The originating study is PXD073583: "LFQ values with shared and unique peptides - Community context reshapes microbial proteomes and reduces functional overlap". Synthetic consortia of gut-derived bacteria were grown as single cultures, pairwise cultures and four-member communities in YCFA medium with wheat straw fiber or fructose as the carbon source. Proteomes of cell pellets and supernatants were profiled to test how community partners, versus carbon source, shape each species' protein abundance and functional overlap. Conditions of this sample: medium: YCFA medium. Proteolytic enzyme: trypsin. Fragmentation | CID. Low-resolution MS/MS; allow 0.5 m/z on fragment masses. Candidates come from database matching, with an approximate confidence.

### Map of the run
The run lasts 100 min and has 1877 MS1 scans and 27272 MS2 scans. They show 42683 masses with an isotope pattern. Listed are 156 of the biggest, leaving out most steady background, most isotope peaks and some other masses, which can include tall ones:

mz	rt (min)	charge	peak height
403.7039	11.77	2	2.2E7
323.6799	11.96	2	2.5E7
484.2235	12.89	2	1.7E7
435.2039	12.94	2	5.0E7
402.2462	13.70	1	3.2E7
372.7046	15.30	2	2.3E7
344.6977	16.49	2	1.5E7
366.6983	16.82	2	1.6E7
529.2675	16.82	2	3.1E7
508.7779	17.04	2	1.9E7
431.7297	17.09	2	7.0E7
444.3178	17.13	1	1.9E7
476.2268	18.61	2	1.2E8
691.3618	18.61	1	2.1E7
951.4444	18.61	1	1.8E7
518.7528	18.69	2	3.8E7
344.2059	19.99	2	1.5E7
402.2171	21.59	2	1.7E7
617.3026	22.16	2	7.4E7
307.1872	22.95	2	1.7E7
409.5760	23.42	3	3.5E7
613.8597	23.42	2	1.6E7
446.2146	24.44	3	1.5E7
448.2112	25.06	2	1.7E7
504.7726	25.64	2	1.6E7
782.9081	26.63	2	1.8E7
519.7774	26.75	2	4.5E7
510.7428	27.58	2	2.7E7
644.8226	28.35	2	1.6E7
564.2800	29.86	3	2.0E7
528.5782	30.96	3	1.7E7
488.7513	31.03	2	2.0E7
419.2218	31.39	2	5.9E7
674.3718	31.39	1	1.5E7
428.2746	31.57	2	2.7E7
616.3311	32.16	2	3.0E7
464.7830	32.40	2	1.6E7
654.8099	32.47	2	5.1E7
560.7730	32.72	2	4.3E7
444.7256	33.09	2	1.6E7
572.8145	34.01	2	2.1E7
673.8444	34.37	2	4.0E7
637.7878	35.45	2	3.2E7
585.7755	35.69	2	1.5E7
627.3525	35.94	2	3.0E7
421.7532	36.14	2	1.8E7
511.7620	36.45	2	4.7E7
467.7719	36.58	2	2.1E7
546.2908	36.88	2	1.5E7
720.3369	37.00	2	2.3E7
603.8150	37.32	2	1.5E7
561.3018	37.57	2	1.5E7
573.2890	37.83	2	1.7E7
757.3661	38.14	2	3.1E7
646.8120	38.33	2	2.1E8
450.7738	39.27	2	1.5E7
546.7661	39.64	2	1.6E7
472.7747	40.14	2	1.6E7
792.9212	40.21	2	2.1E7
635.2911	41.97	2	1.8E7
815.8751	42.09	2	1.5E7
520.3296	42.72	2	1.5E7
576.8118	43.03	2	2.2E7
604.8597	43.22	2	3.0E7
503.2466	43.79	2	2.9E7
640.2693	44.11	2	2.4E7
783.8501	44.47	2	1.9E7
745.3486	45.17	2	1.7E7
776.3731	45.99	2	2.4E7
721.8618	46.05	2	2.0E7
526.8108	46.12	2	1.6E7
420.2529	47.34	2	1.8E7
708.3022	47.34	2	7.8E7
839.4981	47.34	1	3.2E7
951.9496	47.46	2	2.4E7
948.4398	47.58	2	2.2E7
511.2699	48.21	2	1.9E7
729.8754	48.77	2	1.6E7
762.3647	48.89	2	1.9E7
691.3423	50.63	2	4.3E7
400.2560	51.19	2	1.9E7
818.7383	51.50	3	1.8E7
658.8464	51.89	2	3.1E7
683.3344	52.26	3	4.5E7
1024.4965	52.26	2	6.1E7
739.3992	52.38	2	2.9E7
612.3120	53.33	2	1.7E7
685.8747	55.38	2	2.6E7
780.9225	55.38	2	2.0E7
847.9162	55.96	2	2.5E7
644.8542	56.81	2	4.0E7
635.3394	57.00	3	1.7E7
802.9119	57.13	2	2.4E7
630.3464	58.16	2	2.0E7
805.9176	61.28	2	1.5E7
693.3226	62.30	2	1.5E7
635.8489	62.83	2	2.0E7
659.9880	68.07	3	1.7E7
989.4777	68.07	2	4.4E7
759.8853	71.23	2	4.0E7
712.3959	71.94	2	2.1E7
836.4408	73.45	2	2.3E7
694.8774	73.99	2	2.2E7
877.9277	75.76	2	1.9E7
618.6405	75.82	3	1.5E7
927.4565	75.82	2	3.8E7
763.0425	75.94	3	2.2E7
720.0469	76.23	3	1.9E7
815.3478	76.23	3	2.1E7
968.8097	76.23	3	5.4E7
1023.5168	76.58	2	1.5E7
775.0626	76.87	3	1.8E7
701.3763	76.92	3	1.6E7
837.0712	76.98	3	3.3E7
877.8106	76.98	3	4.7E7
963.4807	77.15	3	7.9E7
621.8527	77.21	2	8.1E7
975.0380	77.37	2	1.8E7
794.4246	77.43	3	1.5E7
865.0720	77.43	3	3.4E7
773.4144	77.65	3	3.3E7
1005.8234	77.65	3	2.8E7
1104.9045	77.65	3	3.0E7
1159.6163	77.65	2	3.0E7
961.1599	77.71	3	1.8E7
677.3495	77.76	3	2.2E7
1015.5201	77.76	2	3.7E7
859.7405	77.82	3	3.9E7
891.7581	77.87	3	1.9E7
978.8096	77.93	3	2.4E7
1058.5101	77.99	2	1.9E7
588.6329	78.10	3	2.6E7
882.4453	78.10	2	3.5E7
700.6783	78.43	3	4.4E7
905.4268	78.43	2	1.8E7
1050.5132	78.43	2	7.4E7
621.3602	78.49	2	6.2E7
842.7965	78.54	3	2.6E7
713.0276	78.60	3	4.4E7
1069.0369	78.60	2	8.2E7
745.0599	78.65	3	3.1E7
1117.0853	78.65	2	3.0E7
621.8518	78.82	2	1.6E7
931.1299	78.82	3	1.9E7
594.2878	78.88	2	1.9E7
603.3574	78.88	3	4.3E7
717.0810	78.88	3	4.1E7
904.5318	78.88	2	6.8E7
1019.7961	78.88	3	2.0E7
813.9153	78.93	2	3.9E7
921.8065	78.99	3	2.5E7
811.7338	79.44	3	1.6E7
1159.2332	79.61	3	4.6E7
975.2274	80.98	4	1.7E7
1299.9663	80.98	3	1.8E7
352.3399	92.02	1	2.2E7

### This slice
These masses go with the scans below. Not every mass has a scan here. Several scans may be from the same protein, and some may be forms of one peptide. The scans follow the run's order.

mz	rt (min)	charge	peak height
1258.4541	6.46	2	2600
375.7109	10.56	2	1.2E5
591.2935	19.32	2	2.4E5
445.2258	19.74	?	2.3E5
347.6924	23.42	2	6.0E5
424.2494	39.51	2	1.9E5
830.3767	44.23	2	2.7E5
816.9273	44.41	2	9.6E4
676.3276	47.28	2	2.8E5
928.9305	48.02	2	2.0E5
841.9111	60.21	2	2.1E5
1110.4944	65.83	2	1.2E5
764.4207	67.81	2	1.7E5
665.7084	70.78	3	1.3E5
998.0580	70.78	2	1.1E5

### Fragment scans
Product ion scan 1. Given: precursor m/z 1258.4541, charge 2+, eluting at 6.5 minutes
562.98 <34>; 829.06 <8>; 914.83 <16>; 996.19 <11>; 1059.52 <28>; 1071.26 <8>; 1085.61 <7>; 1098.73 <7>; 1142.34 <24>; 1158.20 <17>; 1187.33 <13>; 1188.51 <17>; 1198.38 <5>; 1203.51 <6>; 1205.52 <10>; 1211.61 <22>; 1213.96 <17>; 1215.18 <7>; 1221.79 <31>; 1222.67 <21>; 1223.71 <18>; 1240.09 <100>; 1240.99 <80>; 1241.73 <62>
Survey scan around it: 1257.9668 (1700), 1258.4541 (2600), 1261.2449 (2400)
Ranked matches: no confident match

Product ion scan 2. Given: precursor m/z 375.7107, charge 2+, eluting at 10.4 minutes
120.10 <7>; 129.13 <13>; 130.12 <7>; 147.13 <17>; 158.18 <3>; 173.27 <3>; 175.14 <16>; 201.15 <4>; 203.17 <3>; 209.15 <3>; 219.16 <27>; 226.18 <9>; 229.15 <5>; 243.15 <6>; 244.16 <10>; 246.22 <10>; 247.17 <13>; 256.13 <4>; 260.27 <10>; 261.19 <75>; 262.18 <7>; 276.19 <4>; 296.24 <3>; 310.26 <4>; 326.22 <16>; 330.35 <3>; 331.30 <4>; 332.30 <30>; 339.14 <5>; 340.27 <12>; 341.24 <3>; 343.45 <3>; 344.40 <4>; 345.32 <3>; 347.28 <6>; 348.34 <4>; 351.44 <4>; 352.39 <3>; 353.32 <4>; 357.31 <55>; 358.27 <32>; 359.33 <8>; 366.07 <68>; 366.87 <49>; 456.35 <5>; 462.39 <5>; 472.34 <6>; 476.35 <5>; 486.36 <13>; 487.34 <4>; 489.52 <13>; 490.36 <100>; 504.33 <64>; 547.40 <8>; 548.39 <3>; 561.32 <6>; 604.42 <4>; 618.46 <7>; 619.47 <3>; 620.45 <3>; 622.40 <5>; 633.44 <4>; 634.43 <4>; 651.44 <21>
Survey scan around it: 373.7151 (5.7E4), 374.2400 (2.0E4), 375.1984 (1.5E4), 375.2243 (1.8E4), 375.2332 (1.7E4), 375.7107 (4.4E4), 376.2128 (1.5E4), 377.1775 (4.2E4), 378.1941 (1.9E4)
Ranked matches: unassigned

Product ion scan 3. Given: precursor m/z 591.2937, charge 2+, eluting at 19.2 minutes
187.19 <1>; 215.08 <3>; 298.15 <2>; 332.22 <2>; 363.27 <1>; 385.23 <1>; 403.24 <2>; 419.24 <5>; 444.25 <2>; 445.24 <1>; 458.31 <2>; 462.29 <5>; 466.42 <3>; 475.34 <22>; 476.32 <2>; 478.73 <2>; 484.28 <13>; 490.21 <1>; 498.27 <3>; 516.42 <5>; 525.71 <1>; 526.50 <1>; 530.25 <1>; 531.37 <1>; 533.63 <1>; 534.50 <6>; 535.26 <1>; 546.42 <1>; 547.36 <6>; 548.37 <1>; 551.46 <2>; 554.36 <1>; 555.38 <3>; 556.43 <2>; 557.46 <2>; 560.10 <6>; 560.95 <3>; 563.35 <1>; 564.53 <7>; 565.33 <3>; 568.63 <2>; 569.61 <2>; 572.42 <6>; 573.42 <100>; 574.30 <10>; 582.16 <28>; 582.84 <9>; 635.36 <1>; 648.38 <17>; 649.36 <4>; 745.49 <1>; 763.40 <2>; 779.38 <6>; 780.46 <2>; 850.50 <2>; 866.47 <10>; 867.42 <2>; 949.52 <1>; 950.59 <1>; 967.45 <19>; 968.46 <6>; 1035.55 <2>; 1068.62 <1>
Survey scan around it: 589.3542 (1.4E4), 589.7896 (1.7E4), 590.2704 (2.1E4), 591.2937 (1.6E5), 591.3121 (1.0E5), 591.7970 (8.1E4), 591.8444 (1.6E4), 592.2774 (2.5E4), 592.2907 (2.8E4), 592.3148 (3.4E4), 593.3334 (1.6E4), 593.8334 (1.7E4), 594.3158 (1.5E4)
Ranked matches:
* LTTSMTQSGQK (99%)
Source protein: YidC/Oxa1 family membrane protein insertase (SAMN02745229_03285, A0A1M6C5X2, Butyrivibrio fibrisolvens)
Identified fragments:
215.08 → b2
298.15 → b3-H2O
419.24 → y4
475.34 → y9-H2O²⁺
484.28 → y9²⁺
516.42 → b5-H2O
547.36 → y5
548.37 → y5 13C
582.16 → p-H2O²⁺
648.38 → y6
649.36 → y6 13C
779.38 → y7
780.46 → y7 13C
866.47 → y8
867.42 → y8 13C
967.45 → y9
968.46 → y9 13C

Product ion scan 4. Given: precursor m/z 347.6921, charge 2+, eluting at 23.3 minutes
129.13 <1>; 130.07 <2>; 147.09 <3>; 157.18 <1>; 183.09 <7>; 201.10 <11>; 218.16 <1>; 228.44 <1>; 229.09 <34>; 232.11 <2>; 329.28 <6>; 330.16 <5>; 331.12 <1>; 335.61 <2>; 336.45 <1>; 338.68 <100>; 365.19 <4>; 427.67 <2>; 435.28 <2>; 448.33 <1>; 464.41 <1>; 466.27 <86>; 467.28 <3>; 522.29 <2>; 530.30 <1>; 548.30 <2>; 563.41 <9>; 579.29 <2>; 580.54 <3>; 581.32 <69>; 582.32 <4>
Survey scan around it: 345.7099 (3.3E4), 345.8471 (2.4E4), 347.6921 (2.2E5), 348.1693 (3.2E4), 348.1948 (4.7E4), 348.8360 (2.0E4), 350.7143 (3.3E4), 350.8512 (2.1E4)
Ranked matches: no peptide assigned

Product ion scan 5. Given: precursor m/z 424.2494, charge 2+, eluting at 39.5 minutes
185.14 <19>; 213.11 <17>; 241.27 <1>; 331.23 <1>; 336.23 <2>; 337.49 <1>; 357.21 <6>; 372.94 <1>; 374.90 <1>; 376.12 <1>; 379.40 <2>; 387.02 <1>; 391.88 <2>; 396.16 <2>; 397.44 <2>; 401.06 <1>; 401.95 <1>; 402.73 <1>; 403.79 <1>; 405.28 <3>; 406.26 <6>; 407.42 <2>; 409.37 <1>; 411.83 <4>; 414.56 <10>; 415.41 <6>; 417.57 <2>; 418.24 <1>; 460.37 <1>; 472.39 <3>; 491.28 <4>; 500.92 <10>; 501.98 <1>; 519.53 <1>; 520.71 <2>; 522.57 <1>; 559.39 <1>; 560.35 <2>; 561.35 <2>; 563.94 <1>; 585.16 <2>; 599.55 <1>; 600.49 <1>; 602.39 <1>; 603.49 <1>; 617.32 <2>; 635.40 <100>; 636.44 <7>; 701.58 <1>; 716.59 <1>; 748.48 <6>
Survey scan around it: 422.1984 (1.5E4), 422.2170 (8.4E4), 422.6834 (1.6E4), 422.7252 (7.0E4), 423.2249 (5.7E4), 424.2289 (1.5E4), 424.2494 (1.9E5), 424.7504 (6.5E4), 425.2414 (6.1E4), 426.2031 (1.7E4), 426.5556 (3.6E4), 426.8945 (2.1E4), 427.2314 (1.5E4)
Ranked matches:
* VIYN[Deamidated]IPK (50%)
* VIYN[Deamidated]LPK (50%)
Source protein: YidC/Oxa1 family membrane protein insertase (SAMN02745229_03285, A0A1M6C5X2, Butyrivibrio fibrisolvens)
Identified fragments for the first candidate:
185.14 → a2
213.11 → b2
357.21 → y3
472.39 → y4
491.28 → b4
635.40 → y5
636.44 → y5 13C
748.48 → y6

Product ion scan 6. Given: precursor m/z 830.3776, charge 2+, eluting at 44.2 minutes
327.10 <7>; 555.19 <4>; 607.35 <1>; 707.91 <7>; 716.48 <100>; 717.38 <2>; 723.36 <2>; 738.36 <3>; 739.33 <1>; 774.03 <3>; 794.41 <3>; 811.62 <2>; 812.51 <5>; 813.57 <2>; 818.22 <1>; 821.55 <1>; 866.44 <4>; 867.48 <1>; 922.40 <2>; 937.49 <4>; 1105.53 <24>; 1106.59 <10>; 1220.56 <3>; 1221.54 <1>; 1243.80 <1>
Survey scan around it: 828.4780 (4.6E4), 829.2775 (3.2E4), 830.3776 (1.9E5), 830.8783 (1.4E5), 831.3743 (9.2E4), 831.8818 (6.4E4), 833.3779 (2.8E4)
Ranked matches:
* LDPNDPAAQMQNSMK (99%)
Source protein: YidC/Oxa1 family membrane protein insertase (SAMN02745229_03285, A0A1M6C5X2, Butyrivibrio fibrisolvens)
Identified fragments:
555.19 → b5
607.35 → y5
716.48 → y13²⁺
723.36 → b7
738.36 → y6
739.33 → y6 13C
774.03 → y14²⁺
794.41 → b8
866.44 → y7
867.48 → y7 13C
937.49 → y8
1105.53 → y10
1106.59 → y10 13C
1220.56 → y11
1221.54 → y11 13C

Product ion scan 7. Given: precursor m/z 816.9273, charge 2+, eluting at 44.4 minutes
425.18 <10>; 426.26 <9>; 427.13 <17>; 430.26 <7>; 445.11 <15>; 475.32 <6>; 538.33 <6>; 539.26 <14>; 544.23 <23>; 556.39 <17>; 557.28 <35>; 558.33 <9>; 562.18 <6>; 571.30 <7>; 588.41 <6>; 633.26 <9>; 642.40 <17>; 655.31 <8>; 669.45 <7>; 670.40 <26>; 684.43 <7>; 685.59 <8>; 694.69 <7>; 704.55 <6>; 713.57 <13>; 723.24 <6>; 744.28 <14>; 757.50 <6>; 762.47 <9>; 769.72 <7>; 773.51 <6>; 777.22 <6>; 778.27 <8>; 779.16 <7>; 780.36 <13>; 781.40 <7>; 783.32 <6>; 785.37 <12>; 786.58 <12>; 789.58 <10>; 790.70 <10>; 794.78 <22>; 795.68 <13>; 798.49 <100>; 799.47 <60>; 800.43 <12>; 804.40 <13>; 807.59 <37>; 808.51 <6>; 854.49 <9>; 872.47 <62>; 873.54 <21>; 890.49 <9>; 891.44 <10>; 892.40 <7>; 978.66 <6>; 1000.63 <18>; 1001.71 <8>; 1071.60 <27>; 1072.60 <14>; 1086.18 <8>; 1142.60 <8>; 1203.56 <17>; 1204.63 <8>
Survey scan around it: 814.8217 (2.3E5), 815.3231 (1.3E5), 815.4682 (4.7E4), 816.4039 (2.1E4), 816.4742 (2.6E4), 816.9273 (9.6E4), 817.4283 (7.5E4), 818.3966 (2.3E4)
Ranked matches:
* [Gln->pyro-Glu]-QYSTVAKPTEDLVAK (80%)
Source protein: Putative multiple sugar transport system substrate-binding protein (SAMN02745229_01101, A0A1M5WNV7, Butyrivibrio fibrisolvens), if the peptide is right
Identified fragments:
430.26 → y4
445.11 → b4-H2O
544.23 → b5-H2O
562.18 → b5
633.26 → b6
757.50 → y7-H2O
807.59 → p-H2O²⁺
854.49 → y8-H2O
872.47 → y8
873.54 → y8 13C
1000.63 → y9
1001.71 → y9 13C
1071.60 → y10
1072.60 → y10 13C
1203.56 → b11
1204.63 → b11 13C

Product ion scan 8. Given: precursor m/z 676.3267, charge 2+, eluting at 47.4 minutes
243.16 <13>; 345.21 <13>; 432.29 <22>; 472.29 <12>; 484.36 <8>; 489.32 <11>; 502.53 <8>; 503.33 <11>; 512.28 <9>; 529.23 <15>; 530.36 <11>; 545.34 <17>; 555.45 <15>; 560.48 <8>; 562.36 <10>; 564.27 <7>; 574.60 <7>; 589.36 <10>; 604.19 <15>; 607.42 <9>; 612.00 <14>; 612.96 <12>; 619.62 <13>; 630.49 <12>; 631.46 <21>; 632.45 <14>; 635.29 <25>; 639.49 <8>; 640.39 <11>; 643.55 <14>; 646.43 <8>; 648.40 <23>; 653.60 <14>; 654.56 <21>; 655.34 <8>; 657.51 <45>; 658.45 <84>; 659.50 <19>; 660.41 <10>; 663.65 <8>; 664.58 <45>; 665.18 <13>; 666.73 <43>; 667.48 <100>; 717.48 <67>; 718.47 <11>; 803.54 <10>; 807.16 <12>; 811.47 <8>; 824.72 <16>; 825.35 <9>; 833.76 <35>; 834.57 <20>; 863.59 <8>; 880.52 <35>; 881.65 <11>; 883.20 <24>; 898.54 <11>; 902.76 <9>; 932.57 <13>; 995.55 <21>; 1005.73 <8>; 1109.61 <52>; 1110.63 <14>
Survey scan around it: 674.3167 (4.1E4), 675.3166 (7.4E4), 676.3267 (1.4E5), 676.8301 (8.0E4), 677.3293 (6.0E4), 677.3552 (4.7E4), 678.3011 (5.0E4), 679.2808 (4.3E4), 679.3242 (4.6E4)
Ranked matches:
* IENDYGDLSGIR (99%)
Source protein: Ribose transport system substrate-binding protein (SAMN02745229_00825, A0A1M5V196, Butyrivibrio fibrisolvens)
Identified fragments:
243.16 → b2
345.21 → y3
432.29 → y4
472.29 → b4
545.34 → y5
555.45 → y10²⁺
607.42 → a5
635.29 → b5
660.41 → y6
667.48 → p-H2O²⁺
717.48 → y7
718.47 → y7 13C
880.52 → y8
881.65 → y8 13C
995.55 → y9
1109.61 → y10
1110.63 → y10 13C

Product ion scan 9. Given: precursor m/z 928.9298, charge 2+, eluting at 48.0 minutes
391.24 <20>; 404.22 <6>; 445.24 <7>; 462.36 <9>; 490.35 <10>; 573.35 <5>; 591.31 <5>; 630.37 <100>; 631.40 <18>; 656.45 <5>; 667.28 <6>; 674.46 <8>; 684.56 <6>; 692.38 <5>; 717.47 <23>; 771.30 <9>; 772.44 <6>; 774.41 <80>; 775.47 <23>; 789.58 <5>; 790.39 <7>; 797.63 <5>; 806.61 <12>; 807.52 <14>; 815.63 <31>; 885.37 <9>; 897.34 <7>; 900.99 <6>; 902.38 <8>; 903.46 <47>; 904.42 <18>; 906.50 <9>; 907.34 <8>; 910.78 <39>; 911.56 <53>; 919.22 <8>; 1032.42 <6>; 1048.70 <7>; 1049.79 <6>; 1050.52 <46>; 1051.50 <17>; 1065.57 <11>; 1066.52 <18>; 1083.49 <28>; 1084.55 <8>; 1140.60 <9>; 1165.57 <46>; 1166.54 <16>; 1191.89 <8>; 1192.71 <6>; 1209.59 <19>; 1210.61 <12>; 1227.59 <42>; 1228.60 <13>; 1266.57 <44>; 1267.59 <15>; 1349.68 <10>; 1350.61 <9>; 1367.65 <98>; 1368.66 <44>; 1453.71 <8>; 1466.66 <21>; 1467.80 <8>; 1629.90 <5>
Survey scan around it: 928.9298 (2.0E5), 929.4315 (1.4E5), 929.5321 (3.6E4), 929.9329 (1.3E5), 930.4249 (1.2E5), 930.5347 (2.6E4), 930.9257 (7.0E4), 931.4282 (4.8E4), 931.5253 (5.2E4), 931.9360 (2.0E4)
Ranked matches:
* LNYVTTDFEGSPEQEK (99%)
Source protein: Ribose transport system substrate-binding protein (SAMN02745229_00825, A0A1M5V196, Butyrivibrio fibrisolvens)
Identified fragments:
391.24 → b3
404.22 → y3
462.36 → a4
490.35 → b4
573.35 → b5-H2O
591.31 → b5
630.37 → y5
631.40 → y5 13C
674.46 → b6-H2O
684.56 → y12²⁺
692.38 → b6
717.47 → y6
774.41 → y7
775.47 → y7 13C
790.39 → b7-NH3
806.61 → y14-H2O²⁺
807.52 → b7
815.63 → y14²⁺
885.37 → y8-H2O
903.46 → y8
904.42 → y8 13C
1032.42 → y9-H2O
1050.52 → y9
1051.50 → y9 13C
1065.57 → b9-H2O
1066.52 → b9-NH3
1083.49 → b9
1084.55 → b9 13C
1140.60 → b10
1165.57 → y10
1166.54 → y10 13C
1209.59 → b11-H2O
1227.59 → b11
1228.60 → b11 13C
1266.57 → y11
1267.59 → y11 13C
1349.68 → y12-H2O
1367.65 → y12
1368.66 → y12 13C
1453.71 → b13
1466.66 → y13
1467.80 → y13 13C
1629.90 → y14

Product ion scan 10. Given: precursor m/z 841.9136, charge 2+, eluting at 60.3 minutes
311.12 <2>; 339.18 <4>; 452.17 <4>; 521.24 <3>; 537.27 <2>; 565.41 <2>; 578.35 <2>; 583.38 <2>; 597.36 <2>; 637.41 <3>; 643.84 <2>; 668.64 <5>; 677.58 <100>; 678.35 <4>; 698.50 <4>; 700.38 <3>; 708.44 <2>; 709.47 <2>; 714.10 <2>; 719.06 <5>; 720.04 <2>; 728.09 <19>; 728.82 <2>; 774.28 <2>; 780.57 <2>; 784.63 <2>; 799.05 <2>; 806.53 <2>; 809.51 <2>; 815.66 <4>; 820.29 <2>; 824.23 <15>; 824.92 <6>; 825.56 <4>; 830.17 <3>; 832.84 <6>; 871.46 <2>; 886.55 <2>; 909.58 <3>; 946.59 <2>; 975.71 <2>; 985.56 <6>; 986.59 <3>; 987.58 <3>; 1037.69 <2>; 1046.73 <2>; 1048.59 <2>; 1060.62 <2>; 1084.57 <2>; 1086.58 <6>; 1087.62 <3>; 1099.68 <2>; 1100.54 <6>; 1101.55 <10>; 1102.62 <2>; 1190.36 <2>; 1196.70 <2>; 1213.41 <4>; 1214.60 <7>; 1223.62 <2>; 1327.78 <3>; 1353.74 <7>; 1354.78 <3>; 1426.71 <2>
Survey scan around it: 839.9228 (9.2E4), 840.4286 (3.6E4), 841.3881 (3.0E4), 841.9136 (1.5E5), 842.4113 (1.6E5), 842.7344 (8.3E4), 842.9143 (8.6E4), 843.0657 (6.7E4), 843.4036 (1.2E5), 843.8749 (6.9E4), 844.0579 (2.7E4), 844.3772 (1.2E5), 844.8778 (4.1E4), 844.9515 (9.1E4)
Ranked matches:
* DLTPGLTNYANFSNR (99%)
Source protein: YidC/Oxa1 family membrane protein insertase (SAMN02745229_03285, A0A1M6C5X2, Butyrivibrio fibrisolvens)
Identified fragments:
597.36 → b6
637.41 → y5
677.58 → y12²⁺
698.50 → b7
708.44 → y6
728.09 → y13²⁺
871.46 → y7
985.56 → y8
986.59 → y8 13C
1046.73 → b10
1086.58 → y9
1087.62 → y9 13C
1353.74 → y12
1354.78 → y12 13C

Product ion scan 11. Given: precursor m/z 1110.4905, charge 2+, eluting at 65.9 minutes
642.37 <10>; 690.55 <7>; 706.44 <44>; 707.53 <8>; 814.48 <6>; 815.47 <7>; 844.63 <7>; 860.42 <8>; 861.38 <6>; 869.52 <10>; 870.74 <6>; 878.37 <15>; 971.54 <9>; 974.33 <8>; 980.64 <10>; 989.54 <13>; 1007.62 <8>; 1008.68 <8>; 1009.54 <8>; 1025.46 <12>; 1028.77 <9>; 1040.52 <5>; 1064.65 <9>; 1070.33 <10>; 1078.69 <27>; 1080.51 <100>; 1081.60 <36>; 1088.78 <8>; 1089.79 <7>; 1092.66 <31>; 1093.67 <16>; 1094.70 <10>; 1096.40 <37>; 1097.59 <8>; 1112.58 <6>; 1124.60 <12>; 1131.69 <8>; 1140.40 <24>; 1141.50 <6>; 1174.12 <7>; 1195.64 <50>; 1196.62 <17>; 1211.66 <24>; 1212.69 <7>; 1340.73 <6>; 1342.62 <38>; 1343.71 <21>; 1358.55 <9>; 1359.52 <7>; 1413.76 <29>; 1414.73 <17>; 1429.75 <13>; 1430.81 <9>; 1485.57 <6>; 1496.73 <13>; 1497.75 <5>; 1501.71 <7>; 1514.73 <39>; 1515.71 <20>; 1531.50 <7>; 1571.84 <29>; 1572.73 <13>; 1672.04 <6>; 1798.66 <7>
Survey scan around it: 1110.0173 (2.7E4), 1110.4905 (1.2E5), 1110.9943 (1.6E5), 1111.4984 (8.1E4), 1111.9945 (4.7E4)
Ranked matches: no peptide assigned

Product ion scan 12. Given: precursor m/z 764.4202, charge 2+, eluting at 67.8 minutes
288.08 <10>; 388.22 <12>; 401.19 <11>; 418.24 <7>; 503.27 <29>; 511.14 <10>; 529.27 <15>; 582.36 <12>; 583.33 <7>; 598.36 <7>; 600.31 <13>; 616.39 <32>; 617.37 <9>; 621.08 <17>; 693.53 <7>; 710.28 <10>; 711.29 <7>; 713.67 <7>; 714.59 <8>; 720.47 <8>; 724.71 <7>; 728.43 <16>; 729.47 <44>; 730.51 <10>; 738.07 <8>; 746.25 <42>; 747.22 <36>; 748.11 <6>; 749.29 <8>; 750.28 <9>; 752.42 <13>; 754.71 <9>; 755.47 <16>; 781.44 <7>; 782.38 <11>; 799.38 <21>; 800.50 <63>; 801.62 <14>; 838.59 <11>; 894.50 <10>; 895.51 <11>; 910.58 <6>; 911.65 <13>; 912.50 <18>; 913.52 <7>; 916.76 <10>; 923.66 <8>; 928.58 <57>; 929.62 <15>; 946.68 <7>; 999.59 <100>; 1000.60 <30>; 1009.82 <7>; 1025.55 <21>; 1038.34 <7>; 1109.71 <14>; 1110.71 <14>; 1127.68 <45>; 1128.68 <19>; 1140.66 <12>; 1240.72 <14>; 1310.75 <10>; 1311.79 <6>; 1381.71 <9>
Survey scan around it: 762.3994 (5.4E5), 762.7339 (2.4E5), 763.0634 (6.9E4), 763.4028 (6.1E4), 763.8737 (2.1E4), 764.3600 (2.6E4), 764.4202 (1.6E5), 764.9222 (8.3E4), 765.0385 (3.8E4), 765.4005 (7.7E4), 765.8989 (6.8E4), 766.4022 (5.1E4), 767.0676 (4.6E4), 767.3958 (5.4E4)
Ranked matches:
* TGELQAQALLDGLAK (99%)
Source protein: Putative multiple sugar transport system substrate-binding protein (SAMN02745229_01101, A0A1M5WNV7, Butyrivibrio fibrisolvens)
Identified fragments:
288.08 → b3
388.22 → y4
401.19 → b4
503.27 → y5
529.27 → b5
582.36 → b6-H2O
598.36 → y6-H2O
600.31 → b6
616.39 → y6
617.37 → y6 13C
621.08 → y12²⁺
710.28 → b7-H2O
728.43 → b7
729.47 → y7
730.51 → y7 13C
755.47 → p-H2O²⁺
781.44 → b8-H2O
782.38 → b8-NH3
799.38 → b8
800.50 → y8
801.62 → y8 13C
894.50 → b9-H2O
895.51 → b9-NH3
910.58 → y9-H2O
912.50 → b9
913.52 → b9 13C
928.58 → y9
929.62 → y9 13C
999.59 → y10
1000.60 → y10 13C
1025.55 → b10
1109.71 → y11-H2O
1110.71 → y11-NH3
1127.68 → y11
1128.68 → y11 13C
1140.66 → b11
1240.72 → y12
1310.75 → b13
1311.79 → b13 13C
1381.71 → b14

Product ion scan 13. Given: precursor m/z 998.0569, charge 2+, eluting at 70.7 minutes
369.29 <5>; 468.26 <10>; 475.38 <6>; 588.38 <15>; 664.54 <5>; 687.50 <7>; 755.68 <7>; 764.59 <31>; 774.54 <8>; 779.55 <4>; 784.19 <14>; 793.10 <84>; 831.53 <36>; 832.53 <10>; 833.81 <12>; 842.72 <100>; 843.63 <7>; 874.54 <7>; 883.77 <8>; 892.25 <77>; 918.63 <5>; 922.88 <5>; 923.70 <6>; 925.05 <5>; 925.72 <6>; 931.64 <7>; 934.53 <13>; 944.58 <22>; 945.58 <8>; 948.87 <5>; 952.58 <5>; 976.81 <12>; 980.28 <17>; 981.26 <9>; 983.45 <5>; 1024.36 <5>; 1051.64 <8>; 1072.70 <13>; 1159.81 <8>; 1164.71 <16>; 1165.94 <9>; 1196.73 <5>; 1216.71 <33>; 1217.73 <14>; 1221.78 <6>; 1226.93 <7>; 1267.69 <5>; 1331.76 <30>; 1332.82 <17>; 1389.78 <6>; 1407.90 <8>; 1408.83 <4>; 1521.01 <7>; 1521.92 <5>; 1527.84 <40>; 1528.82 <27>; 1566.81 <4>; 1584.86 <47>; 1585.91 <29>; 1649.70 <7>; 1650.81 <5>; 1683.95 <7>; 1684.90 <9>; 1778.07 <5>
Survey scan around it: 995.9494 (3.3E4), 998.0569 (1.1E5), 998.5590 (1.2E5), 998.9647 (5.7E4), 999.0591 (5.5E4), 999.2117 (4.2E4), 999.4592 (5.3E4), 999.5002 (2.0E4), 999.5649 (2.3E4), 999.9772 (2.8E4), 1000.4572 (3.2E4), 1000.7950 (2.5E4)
Ranked matches:
* VIVVGPVDGSQLGSVLEQAK (99%)
Source protein: Putative multiple sugar transport system substrate-binding protein (SAMN02745229_01101, A0A1M5WNV7, Butyrivibrio fibrisolvens)
Identified fragments:
468.26 → b5
475.38 → y4
588.38 → y5
664.54 → b7
687.50 → y6
764.59 → y15²⁺
774.54 → y7
779.55 → b8
784.19 → y16-H2O²⁺
793.10 → y16²⁺
831.53 → y8
832.53 → y8 13C
842.72 → y17²⁺
892.25 → y18²⁺
923.70 → b10
944.58 → y9
945.58 → y9 13C
1051.64 → b11
1072.70 → y10
1159.81 → y11
1164.71 → b12
1216.71 → y12
1217.73 → y12 13C
1221.78 → b13
1331.76 → y13
1332.82 → y13 13C
1389.78 → b15-H2O
1407.90 → b15
1408.83 → b15 13C
1521.01 → b16
1521.92 → b16 13C
1527.84 → y15
1528.82 → y15 13C
1566.81 → y16-H2O
1584.86 → y16
1585.91 → y16 13C
1683.95 → y17
1778.07 → b18

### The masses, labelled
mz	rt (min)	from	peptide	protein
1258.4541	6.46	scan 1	unknown	-
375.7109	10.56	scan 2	unknown	-
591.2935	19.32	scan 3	LTTSMTQSGQK	YidC/Oxa1 family membrane protein insertase (A0A1M6C5X2)
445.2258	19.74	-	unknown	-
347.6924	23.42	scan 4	unknown	-
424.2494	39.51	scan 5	VIYN[Deamidated]IPK (I or L uncertain)	YidC/Oxa1 family membrane protein insertase (A0A1M6C5X2)
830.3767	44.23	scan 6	LDPNDPAAQMQNSMK	YidC/Oxa1 family membrane protein insertase (A0A1M6C5X2)
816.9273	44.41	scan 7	[Gln->pyro-Glu]-QYSTVAKPTEDLVAK (uncertain)	Putative multiple sugar transport system substrate-binding protein (A0A1M5WNV7), if the peptide is right
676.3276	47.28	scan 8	IENDYGDLSGIR	Ribose transport system substrate-binding protein (A0A1M5V196)
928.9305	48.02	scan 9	LNYVTTDFEGSPEQEK	Ribose transport system substrate-binding protein (A0A1M5V196)
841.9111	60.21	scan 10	DLTPGLTNYANFSNR	YidC/Oxa1 family membrane protein insertase (A0A1M6C5X2)
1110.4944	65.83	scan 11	unknown	-
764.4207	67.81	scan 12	TGELQAQALLDGLAK	Putative multiple sugar transport system substrate-binding protein (A0A1M5WNV7)
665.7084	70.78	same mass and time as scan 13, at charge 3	VIVVGPVDGSQLGSVLEQAK	Putative multiple sugar transport system substrate-binding protein (A0A1M5WNV7)
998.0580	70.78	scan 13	VIVVGPVDGSQLGSVLEQAK	Putative multiple sugar transport system substrate-binding protein (A0A1M5WNV7)

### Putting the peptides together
- Scans 3, 5, 6 and 10: 4 peptides of YidC/Oxa1 family membrane protein insertase (SAMN02745229_03285, A0A1M6C5X2, Butyrivibrio fibrisolvens). These scans cover residues 129-135, 286-311 and 379-393 of its 447 residues.
- Scans 8 and 9: 2 peptides of Ribose transport system substrate-binding protein (SAMN02745229_00825, A0A1M5V196, Butyrivibrio fibrisolvens). These scans cover residues 74-89 and 161-172 of its 340 residues.
- Scans 12 and 13: 2 peptides of Putative multiple sugar transport system substrate-binding protein (SAMN02745229_01101, A0A1M5WNV7, Butyrivibrio fibrisolvens). These scans cover residues 115-134 and 164-178 of its 376 residues. Scan 7 may belong here too.